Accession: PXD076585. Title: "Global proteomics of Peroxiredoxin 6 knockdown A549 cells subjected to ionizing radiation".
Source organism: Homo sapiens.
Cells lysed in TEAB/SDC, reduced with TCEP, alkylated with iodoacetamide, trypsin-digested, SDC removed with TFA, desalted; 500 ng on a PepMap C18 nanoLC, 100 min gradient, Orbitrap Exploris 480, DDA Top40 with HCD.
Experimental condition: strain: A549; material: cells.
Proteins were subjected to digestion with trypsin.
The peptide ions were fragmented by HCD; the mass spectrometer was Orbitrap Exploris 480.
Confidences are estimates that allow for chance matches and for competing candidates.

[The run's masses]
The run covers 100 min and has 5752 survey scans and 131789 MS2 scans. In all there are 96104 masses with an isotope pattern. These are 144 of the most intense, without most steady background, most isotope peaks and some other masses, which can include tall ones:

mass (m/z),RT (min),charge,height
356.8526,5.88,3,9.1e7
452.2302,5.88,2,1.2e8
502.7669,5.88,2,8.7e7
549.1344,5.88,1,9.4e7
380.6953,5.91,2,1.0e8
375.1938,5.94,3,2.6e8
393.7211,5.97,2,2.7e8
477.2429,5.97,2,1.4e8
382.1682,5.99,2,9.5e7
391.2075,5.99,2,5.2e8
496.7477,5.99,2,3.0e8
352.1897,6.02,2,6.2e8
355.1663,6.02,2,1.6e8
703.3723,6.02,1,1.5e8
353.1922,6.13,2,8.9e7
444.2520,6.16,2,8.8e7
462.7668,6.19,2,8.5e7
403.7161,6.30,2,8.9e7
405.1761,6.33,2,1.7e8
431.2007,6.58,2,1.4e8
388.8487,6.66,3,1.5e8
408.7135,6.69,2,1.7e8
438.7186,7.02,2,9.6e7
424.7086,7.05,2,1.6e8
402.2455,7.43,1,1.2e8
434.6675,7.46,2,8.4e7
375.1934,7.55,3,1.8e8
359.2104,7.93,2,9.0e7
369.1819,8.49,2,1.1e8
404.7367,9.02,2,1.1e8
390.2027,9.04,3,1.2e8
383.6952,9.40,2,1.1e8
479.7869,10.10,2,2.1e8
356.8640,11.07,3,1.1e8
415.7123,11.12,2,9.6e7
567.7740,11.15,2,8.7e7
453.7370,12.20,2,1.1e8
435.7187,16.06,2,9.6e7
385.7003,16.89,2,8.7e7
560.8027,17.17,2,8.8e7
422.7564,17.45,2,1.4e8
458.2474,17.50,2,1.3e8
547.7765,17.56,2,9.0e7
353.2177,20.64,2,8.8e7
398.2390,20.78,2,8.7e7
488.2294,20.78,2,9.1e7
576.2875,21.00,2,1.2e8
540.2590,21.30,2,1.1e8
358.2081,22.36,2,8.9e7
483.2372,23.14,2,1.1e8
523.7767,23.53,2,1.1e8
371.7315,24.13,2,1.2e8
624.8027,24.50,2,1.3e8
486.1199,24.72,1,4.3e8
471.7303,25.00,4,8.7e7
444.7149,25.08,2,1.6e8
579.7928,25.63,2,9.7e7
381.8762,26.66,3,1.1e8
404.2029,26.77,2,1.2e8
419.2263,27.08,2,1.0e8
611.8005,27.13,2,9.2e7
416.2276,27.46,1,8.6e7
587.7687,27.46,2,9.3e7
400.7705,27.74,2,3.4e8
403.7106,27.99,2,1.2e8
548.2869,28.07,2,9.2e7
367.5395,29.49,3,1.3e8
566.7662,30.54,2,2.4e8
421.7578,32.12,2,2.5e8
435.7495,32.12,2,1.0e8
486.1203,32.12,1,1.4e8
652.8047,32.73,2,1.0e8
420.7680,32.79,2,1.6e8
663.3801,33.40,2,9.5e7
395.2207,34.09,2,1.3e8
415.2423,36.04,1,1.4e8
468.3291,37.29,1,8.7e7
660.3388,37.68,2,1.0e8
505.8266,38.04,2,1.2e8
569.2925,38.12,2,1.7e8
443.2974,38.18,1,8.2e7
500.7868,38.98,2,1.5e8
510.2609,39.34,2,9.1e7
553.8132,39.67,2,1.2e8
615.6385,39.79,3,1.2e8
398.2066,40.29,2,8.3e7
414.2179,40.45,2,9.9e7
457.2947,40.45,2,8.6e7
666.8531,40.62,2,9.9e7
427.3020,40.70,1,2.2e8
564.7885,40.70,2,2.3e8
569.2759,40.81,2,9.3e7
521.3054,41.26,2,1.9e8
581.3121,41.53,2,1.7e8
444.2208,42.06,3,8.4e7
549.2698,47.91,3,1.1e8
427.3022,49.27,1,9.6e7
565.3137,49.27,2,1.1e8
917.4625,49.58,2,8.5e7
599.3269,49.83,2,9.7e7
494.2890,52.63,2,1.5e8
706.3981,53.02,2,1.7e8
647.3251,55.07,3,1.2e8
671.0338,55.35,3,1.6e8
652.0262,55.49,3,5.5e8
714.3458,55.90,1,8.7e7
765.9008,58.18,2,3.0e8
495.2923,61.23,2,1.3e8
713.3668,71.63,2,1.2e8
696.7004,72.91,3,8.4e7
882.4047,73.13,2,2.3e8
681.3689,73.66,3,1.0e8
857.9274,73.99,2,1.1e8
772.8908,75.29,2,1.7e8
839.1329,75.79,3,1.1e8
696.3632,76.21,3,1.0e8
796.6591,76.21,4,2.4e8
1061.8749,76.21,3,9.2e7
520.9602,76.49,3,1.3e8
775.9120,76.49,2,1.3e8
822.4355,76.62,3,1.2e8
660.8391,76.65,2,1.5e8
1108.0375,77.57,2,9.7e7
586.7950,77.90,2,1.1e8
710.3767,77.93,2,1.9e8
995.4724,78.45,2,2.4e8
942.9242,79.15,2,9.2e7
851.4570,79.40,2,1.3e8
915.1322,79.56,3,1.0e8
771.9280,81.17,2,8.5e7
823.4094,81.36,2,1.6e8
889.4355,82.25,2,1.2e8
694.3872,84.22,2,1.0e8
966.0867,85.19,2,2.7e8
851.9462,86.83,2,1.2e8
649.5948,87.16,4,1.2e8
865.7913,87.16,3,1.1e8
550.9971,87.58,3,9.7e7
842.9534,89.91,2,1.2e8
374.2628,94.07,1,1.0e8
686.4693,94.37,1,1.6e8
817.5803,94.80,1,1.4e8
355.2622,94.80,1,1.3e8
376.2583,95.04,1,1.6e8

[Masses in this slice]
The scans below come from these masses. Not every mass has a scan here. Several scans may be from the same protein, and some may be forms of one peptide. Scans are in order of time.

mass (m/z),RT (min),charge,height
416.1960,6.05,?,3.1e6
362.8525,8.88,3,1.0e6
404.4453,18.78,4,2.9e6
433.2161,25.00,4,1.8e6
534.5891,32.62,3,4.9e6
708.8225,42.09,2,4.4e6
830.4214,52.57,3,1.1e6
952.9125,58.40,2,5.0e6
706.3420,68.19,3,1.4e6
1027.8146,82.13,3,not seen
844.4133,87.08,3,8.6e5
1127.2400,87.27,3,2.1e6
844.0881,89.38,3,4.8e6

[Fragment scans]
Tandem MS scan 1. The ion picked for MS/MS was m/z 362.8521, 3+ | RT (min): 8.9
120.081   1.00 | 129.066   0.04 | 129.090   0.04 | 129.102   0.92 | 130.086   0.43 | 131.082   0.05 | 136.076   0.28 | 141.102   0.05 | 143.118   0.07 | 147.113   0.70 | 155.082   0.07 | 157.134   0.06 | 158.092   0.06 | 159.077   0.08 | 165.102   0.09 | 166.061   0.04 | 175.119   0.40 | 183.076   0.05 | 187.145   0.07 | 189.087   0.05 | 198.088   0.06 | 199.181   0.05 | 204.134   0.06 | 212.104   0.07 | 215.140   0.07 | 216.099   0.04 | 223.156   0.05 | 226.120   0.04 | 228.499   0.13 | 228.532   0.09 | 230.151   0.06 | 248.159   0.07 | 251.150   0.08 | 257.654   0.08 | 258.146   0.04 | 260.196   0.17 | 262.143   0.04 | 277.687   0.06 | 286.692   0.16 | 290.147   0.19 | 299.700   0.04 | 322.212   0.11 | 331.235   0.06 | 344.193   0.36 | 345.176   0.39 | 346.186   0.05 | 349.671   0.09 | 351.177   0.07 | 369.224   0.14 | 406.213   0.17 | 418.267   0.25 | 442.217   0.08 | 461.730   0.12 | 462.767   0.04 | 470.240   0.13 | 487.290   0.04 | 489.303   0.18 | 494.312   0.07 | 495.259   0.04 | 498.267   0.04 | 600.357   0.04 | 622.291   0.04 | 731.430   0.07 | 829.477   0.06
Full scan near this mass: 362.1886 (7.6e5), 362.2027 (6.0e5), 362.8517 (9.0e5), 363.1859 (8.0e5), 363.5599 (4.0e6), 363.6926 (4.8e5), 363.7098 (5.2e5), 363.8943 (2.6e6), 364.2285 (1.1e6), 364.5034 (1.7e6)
Peptide call: FQIHRDDR (0.98)
Source protein: E3 ubiquitin-protein ligase HUWE1 (HUWE1, Q7Z6Z7)
Labelled peaks: imm(F) at 120.081, y1-NH3 at 158.092, y1 at 175.119, y2 at 290.147, y5 2+ at 349.671, y6 2+ at 406.213, y7-NH3 2+ at 461.730, y7 2+ at 470.240
Probably co-isolated: TKKELASALK (3+), giving y1 at 147.113, b2 at 230.151, y2 at 260.196, y3 at 331.235, y4 at 418.267, b4 at 487.290, y5 at 489.303, y7 at 731.430, b8 at 829.477

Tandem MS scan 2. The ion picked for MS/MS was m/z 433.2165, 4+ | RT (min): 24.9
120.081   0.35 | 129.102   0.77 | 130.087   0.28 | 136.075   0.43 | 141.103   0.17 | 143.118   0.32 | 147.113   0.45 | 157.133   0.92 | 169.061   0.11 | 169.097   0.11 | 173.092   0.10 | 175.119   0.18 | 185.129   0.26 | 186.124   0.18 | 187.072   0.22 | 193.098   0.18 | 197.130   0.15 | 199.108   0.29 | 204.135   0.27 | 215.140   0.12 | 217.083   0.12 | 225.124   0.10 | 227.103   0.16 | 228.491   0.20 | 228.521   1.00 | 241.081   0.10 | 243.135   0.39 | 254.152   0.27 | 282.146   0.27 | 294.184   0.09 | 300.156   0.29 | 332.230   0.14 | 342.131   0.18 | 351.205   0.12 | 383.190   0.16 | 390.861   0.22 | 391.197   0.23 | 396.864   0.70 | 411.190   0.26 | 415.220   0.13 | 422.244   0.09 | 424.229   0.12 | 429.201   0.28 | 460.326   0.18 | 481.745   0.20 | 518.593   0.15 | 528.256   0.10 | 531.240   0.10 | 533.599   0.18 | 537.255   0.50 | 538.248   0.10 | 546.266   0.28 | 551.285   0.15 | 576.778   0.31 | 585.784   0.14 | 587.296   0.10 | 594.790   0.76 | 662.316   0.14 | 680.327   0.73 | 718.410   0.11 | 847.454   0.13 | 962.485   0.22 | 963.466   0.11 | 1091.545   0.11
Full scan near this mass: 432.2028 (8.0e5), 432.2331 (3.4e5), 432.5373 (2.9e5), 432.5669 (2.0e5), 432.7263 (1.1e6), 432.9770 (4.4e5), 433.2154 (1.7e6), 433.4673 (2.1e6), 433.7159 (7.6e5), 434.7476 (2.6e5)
Peptide call: EGLELPEDEEEKK[+57.0215]K (0.70)
Source protein: Heat shock protein HSP 90-beta (HSP90AB1, P08238) (or a close relative), if the peptide is right
Labelled peaks: y1-H2O at 129.102, y1-NH3 at 130.087, y1 at 147.113, b2-H2O at 169.061, b2 at 187.072, y4 3+ at 197.130, b3-H2O at 282.146, b3 at 300.156, y2 at 332.230, internal-PED at 342.131, y9 3+ at 396.864, b4-H2O at 411.190, y6 2+ at 424.229, b4 at 429.201, y3 at 460.326, y7 2+ at 481.745, y8-H2O 2+ at 537.255, y8 2+ at 546.266, y9-H2O 2+ at 585.784, y9 2+ at 594.790, y5 at 718.410, y6 at 847.454, y7 at 962.485

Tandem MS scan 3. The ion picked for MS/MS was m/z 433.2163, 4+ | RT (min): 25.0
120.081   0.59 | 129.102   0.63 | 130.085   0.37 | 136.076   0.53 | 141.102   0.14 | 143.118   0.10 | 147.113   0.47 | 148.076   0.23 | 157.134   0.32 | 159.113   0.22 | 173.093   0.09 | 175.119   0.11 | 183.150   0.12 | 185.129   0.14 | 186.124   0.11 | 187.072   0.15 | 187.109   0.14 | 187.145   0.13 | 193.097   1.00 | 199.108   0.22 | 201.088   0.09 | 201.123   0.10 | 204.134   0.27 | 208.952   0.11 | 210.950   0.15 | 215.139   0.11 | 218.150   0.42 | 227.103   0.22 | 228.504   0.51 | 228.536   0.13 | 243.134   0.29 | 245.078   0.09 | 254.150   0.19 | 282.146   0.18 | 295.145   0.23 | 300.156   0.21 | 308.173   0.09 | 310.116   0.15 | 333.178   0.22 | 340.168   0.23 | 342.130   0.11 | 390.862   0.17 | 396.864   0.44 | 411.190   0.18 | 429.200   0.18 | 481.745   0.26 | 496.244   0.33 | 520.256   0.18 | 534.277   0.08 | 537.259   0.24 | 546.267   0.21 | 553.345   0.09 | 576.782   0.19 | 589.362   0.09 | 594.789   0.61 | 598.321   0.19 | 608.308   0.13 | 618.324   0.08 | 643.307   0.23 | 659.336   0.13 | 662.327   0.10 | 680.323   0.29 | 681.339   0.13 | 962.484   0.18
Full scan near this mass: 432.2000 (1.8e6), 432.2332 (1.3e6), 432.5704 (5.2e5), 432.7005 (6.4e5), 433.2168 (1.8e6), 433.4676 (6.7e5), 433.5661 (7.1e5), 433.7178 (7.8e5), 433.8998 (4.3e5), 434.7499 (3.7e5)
Peptide call: EGLELPEDEEEK[+57.0215]KK (0.30) / EGLELPEDEEEKK[+57.0215]K (0.25) / EGLELPEDEEE[+57.0215]KKK (0.10)
Positional isomers that this scan does not fully resolve.
Source protein: Heat shock protein HSP 90-beta (HSP90AB1, P08238) (or a close relative), if the peptide is right
Labelled peaks under the best match: y1-H2O at 129.102, y1-NH3 at 130.085, y1 at 147.113, b2 at 187.072, b3-H2O at 282.146, b3 at 300.156, internal-PED at 342.130, y9 3+ at 396.864, b4-H2O at 411.190, b4 at 429.200, y7 2+ at 481.745, y13 3+ at 534.277, y8-H2O 2+ at 537.259, y8 2+ at 546.267, y4 at 589.362, y9 2+ at 594.789, y7 at 962.484

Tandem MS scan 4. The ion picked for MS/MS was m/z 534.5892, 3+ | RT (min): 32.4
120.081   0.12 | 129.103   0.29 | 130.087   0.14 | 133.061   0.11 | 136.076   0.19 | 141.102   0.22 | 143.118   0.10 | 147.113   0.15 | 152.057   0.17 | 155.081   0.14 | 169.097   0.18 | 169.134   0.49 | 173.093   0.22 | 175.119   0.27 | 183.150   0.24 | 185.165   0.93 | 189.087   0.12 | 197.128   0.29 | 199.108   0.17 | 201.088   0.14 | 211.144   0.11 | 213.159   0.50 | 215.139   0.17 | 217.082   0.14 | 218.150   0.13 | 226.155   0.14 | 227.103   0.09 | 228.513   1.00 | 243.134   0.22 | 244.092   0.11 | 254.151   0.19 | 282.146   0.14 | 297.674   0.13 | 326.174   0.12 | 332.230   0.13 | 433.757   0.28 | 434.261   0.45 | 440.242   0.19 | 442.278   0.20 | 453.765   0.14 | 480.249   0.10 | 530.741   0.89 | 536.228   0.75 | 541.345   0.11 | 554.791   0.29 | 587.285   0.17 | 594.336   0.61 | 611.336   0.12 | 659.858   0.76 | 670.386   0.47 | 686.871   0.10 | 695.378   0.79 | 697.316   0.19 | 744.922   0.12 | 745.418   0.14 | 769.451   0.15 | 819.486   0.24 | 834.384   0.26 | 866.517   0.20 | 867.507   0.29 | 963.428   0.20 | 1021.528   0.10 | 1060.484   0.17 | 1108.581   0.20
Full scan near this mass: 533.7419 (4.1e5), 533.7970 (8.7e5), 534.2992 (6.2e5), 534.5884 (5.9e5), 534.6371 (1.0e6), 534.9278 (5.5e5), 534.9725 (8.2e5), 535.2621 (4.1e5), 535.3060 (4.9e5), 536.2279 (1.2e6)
Peptide call: EGLELPEDEEEK[+57.0215]K (0.35)
Source protein: Heat shock protein HSP 90-beta (HSP90AB1, P08238) (or a close relative), if the peptide is right
Labelled peaks: y1-H2O at 129.103, y1-NH3 at 130.087, y1 at 147.113, b3-H2O at 282.146, y2 at 332.230, y8 2+ at 530.741, y9 2+ at 587.285, y6 at 834.384, y7 at 963.428, y8 at 1060.484

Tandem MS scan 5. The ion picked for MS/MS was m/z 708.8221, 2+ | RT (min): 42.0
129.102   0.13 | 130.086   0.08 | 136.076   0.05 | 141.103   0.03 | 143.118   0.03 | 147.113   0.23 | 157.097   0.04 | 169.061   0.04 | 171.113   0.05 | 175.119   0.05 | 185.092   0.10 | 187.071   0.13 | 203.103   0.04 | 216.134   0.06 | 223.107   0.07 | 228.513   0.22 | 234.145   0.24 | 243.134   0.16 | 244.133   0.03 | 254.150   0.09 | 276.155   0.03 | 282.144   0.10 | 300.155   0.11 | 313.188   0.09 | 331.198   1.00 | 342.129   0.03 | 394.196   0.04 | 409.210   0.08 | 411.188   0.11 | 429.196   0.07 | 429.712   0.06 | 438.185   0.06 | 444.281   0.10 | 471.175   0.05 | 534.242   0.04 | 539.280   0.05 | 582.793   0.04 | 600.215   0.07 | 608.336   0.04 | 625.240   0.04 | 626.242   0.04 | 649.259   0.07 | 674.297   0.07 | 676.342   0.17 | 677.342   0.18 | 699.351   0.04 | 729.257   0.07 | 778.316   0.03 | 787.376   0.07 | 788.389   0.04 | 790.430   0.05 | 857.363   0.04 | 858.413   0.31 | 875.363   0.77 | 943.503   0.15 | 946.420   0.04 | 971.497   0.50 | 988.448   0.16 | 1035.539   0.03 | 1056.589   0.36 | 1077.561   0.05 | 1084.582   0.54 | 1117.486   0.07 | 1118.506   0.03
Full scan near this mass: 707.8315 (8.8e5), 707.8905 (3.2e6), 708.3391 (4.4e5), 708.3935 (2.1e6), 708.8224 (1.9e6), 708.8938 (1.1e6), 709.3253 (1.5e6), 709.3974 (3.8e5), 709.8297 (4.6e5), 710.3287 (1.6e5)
Peptide call: EGLELPEDEEEK (0.99)
Source protein: Heat shock protein HSP 90-beta (HSP90AB1, P08238) (or a close relative)
Labelled peaks: y1-H2O at 129.102, y1-NH3 at 130.086, y1 at 147.113, b2-H2O at 169.061, b2 at 187.071, y2 at 276.155, b3-H2O at 282.144, b3 at 300.155, internal-PED at 342.129, b4-H2O at 411.188, b4 at 429.196, y7 2+ at 438.185, internal-PEDE at 471.175, y4 at 534.242, internal-PEDEE at 600.215, internal-PEDEEE at 729.257, y6 at 778.316, y7 at 875.363, y8 at 988.448, y9 at 1117.486

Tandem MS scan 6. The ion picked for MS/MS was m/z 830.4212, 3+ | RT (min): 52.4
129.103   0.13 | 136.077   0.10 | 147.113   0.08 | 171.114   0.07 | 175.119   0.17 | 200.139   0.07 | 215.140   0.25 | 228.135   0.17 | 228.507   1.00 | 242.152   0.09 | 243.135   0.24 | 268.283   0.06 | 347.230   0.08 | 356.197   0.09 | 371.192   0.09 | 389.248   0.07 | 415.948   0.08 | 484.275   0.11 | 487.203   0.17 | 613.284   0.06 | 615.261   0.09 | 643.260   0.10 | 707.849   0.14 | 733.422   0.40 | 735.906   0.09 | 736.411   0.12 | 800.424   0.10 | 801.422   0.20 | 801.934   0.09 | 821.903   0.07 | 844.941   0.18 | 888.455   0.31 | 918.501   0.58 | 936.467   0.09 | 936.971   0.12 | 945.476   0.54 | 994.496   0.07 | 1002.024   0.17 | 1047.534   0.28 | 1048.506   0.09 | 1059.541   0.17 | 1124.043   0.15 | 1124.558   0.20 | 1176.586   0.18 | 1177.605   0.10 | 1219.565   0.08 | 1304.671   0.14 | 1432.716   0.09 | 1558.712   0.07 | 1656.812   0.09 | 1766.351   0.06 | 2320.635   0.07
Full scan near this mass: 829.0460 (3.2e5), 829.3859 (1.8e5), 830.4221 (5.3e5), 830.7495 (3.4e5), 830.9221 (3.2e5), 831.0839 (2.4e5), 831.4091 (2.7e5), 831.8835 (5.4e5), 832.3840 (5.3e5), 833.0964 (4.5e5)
Peptide call: LEEDINSSMTNSTAASRPPVTLR (0.90)
Source protein: Poly(rC)-binding protein 1 (PCBP1, Q15365)
Labelled peaks: y1 at 175.119, a2 at 215.140, b2 at 243.135, y3 at 389.248, b4 at 487.203, y14 2+ at 735.906, y14 2+ M+1 at 736.411, y15 2+ at 801.422, y16 2+ at 844.941, y17 2+ at 888.455, y18-H2O 2+ at 936.467, y18-NH3 2+ at 936.971, y18 2+ at 945.476, y19 2+ at 1002.024, y20 2+ at 1059.541, y21 2+ at 1124.043

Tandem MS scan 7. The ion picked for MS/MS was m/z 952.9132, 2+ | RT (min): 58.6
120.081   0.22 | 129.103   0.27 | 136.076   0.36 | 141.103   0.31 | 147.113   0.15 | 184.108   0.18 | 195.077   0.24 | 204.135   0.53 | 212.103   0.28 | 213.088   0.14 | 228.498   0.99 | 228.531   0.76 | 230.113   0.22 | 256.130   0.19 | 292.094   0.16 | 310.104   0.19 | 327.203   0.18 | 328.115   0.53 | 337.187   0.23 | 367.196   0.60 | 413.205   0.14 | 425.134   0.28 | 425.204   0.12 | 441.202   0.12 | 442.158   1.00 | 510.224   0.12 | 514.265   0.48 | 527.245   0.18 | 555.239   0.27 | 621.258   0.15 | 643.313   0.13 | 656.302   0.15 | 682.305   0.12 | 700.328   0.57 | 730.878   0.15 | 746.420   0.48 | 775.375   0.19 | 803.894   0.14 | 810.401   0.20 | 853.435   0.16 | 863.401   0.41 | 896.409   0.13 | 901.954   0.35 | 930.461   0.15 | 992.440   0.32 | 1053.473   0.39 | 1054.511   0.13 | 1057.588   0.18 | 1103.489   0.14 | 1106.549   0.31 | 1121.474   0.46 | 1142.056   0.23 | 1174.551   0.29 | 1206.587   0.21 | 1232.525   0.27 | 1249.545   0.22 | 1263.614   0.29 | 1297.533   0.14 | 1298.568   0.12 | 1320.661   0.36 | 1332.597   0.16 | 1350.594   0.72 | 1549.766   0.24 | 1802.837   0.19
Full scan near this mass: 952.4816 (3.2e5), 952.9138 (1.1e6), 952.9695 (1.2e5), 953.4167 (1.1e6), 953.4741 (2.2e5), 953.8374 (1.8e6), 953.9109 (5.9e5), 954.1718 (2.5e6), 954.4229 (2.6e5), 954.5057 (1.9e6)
Peptide call: not identified

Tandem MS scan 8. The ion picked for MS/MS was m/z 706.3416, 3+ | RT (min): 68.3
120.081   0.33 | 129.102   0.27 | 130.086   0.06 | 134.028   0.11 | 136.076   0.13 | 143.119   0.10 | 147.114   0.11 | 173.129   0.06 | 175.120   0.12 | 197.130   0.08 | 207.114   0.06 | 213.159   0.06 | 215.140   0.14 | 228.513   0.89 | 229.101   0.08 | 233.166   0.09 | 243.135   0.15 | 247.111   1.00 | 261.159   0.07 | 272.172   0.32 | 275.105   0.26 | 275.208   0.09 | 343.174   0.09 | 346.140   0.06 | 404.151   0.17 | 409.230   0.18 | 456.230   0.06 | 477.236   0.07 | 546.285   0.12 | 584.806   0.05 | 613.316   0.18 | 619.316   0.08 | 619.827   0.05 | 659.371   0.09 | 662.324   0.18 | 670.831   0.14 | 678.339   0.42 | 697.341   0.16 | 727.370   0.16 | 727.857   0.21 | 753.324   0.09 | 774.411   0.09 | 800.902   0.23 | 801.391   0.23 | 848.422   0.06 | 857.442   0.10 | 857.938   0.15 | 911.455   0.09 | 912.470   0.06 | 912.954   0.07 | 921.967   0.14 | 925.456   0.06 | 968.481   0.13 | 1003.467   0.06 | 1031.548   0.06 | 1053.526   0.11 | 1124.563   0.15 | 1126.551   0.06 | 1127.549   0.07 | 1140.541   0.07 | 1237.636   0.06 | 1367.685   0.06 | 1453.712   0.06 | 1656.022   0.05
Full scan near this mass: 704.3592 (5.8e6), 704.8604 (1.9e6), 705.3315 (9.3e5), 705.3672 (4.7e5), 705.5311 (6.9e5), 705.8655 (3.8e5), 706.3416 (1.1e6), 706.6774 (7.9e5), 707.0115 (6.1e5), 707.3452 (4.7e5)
Peptide call: no confident match

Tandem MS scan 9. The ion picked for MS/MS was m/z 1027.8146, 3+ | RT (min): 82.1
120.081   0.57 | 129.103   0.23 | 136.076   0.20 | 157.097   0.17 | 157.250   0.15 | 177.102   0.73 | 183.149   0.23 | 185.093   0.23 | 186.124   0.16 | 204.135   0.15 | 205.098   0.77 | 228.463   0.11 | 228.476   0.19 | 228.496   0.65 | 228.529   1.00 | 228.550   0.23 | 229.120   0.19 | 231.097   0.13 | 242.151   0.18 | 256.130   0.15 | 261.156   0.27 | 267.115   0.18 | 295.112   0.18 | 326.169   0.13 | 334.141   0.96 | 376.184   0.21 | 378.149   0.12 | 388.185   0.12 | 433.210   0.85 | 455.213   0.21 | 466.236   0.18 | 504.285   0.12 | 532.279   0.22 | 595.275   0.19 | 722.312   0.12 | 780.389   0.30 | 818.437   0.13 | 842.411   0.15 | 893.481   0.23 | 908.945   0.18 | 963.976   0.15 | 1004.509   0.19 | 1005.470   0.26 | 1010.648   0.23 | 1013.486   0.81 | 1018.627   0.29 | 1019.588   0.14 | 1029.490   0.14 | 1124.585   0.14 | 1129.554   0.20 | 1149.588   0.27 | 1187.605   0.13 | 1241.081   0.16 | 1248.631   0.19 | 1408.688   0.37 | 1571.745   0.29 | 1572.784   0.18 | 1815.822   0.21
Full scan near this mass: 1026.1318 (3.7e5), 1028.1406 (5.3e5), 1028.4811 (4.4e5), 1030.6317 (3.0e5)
Peptide call: GFEVVYMTEPIDEYC[+57.0215]VQQLK[+57.0215]EFDGK (0.70)
Source protein: Heat shock protein HSP 90-beta (HSP90AB1, P08238) (or a close relative), if the peptide is right
Labelled peaks: imm(F) at 120.081, y1-H2O at 129.103, imm(Y) at 136.076, a2 at 177.102, y2-H2O at 186.124, y2 at 204.135, b2 at 205.098, internal-EV at 229.120, internal-TE at 231.097, internal-QL at 242.151, internal-YM-CO at 267.115, internal-YM at 295.112, b3 at 334.141, b4 at 433.210, internal-EPID at 455.213, y4 at 466.236, a5 at 504.285, b5 at 532.279, y5 at 595.275, y6 at 780.389, y7 at 893.481, y8-NH3 at 1004.509, y16 2+ at 1013.486, y9 at 1149.588, y11 at 1408.688, y12 at 1571.745, y14 at 1815.822

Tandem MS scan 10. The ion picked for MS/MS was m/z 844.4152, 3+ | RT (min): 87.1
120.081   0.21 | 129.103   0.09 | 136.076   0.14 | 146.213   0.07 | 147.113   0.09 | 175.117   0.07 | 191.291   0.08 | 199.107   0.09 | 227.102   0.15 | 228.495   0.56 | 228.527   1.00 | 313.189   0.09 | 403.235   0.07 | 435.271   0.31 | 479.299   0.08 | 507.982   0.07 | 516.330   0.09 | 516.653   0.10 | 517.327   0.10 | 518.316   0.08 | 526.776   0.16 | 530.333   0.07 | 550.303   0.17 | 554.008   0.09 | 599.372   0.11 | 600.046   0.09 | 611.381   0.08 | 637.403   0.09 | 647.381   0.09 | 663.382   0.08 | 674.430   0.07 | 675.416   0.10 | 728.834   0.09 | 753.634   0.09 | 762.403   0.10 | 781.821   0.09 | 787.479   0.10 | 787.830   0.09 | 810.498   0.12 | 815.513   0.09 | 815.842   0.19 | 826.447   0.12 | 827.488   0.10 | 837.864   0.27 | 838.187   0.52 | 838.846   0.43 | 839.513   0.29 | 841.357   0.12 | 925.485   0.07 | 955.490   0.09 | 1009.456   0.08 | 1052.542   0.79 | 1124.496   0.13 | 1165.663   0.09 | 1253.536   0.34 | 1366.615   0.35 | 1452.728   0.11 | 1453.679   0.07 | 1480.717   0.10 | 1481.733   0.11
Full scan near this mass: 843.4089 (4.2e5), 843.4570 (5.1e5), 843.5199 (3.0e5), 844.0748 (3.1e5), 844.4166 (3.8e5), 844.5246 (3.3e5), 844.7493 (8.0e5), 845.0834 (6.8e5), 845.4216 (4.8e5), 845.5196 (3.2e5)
Peptide call: RVFIMDSC[+57.0215]DELIPEYLN[+0.9840]FIR (0.99)
Source protein: Heat shock protein HSP 90-beta (HSP90AB1, P08238)
Labelled peaks: b2-NH3 2+ at 120.081, imm(Y) at 136.076, y1 at 175.117, y3 at 435.271, b4 at 516.330, y8 2+ at 526.776, y4 at 550.303, b5 at 647.381, y5 at 663.382, b6 at 762.403, y6 at 826.447, y7 at 955.490, b8 at 1009.456, y8 at 1052.542, b9 at 1124.496, b10 at 1253.536, b11 at 1366.615

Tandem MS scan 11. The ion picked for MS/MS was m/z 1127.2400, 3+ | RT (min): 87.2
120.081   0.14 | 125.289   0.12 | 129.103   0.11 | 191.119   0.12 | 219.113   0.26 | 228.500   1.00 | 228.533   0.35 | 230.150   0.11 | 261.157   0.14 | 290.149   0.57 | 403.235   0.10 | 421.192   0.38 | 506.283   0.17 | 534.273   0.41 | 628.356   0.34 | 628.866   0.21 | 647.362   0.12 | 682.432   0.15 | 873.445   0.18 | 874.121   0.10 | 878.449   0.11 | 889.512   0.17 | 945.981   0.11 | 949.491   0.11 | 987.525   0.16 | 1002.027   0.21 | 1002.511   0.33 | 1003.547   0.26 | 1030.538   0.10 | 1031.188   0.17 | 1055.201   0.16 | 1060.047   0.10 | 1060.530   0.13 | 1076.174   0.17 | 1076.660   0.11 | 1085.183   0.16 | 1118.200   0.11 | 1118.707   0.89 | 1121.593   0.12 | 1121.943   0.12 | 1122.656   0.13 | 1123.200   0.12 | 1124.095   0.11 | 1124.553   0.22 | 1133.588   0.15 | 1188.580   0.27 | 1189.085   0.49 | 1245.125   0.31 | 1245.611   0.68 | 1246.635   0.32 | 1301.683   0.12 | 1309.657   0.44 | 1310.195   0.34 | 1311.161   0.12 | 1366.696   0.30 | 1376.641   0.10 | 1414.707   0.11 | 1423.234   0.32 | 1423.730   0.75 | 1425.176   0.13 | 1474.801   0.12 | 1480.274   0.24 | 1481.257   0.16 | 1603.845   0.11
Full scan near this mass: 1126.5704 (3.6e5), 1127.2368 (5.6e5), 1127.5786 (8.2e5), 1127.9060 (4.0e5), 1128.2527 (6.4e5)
Peptide call: AFAMIIDKLEEDINSSMTN[+0.9840]STAASRPPVTLR (0.65) / AFAMIIDKLEEDIN[+0.9840]SSMTNSTAASRPPVTLR (0.15)
Positional isomers that this scan does not fully resolve.
Source protein: Poly(rC)-binding protein 1 (PCBP1, Q15365)
Labelled peaks under the best match: imm(F) at 120.081, a2 at 191.119, b2 at 219.113, b3 at 290.149, b4 at 421.192, a5 at 506.283, b5 at 534.273, y12 2+ at 628.356, b6 at 647.362, y6 at 682.432, b8-NH3 at 873.445, y18 2+ at 945.981, y19 2+ at 1002.511, b9 at 1003.547, y20 2+ at 1060.047, y21 2+ at 1124.553, y22 2+ at 1189.085, y23 2+ at 1245.611, y24 2+ at 1309.657, y26-H2O 2+ at 1414.707, y26 2+ at 1423.730, y27 2+ at 1480.274

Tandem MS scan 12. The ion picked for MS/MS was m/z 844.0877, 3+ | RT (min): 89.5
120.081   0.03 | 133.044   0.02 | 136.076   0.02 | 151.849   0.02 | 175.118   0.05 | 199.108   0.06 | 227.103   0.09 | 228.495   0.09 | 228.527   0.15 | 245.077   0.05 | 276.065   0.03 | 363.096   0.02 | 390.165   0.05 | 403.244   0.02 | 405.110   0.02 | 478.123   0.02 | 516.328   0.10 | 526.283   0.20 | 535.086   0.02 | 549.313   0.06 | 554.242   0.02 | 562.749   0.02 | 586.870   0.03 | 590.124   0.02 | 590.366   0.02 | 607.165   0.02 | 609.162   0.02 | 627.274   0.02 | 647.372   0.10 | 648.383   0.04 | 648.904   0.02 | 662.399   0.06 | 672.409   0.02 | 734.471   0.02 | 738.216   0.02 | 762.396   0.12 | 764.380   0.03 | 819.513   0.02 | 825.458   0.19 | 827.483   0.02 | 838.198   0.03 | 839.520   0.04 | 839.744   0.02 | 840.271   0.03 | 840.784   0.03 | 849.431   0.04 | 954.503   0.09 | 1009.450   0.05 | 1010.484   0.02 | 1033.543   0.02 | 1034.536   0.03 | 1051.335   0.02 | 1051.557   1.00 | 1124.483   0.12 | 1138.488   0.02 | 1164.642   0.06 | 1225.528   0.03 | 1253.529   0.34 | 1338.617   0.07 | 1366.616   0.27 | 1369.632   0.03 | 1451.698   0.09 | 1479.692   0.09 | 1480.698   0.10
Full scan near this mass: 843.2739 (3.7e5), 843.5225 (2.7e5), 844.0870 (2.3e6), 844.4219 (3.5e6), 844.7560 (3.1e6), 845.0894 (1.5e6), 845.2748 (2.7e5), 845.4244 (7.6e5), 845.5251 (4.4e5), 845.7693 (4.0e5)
Compared with scan 10, the neutral mass is about 0.98 Da lighter. The peaks in common include that scan's b4, b5, b6, b8, b9, b10, b11 and y1. Shifted by that mass: scan 10's y4 to 549.313, y5 to 662.399, y6 to 825.458, y7 to 954.503, y8 to 1051.557.
Peptide call: RVFIMDSC[+57.0215]DELIPEYLNFIR (0.99)
Source protein: Heat shock protein HSP 90-beta (HSP90AB1, P08238)
Labelled peaks: b2-NH3 2+ at 120.081, imm(C(cam)) at 133.044, imm(Y) at 136.076, y1 at 175.118, internal-PE-CO at 199.108, internal-PE at 227.103, internal-DE at 245.077, internal-C[+57.0215]D at 276.065, internal-DSC[+57.0215] at 363.096, internal-PEY at 390.165, b3 at 403.244, internal-C[+57.0215]DE at 405.110, internal-DSC[+57.0215]D at 478.123, b4 at 516.328, y8 2+ at 526.283, y4 at 549.313, b9-NH3 2+ at 554.242, b9 2+ at 562.749, b10 2+ at 627.274, b5 at 647.372, y5 at 662.399, b6 at 762.396, y6 at 825.458, b7 at 849.431, y7 at 954.503, b8 at 1009.450, y8-H2O at 1033.543, y8-NH3 at 1034.536, y8 at 1051.557, b9 at 1124.483, y9 at 1164.642, a10 at 1225.528, b10 at 1253.529, a11 at 1338.617, b11 at 1366.616, a12 at 1451.698, b12 at 1479.692, b12 M+1 at 1480.698

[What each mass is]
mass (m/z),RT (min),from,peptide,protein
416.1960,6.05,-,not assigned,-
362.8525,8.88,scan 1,FQIHRDDR,HUWE1
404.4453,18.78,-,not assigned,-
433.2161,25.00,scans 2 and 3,EGLELPEDEEEKK[+57.0215]K (uncertain),"HSP90AB1 (or a close relative), if the peptide is right"
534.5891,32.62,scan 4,EGLELPEDEEEK[+57.0215]K (only a guess),"HSP90AB1 (or a close relative), if the peptide is right"
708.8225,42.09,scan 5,EGLELPEDEEEK,HSP90AB1 (or a close relative)
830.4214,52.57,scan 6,LEEDINSSMTNSTAASRPPVTLR,PCBP1
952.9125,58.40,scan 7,not assigned,-
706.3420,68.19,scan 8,not assigned,-
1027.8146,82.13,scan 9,GFEVVYMTEPIDEYC[+57.0215]VQQLK[+57.0215]EFDGK (uncertain),"HSP90AB1 (or a close relative), if the peptide is right"
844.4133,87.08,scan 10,RVFIMDSC[+57.0215]DELIPEYLN[+0.9840]FIR,HSP90AB1
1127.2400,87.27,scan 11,AFAMIIDKLEEDINSSMTN[+0.9840]STAASRPPVTLR (site uncertain),PCBP1
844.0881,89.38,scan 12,RVFIMDSC[+57.0215]DELIPEYLNFIR,HSP90AB1

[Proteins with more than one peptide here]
- Scans 5, 10 and 12: 2 peptides of Heat shock protein HSP 90-beta (HSP90AB1, P08238). These scans cover residues 359-378 and 539-550 of its 724 residues. 1 of the peptides could also come from a close relative. Scans 2, 3, 4 and 9 may belong here too.
- Scans 6 and 11: 2 peptides of Poly(rC)-binding protein 1 (PCBP1, Q15365). These scans cover residues 71-101 of its 356 residues.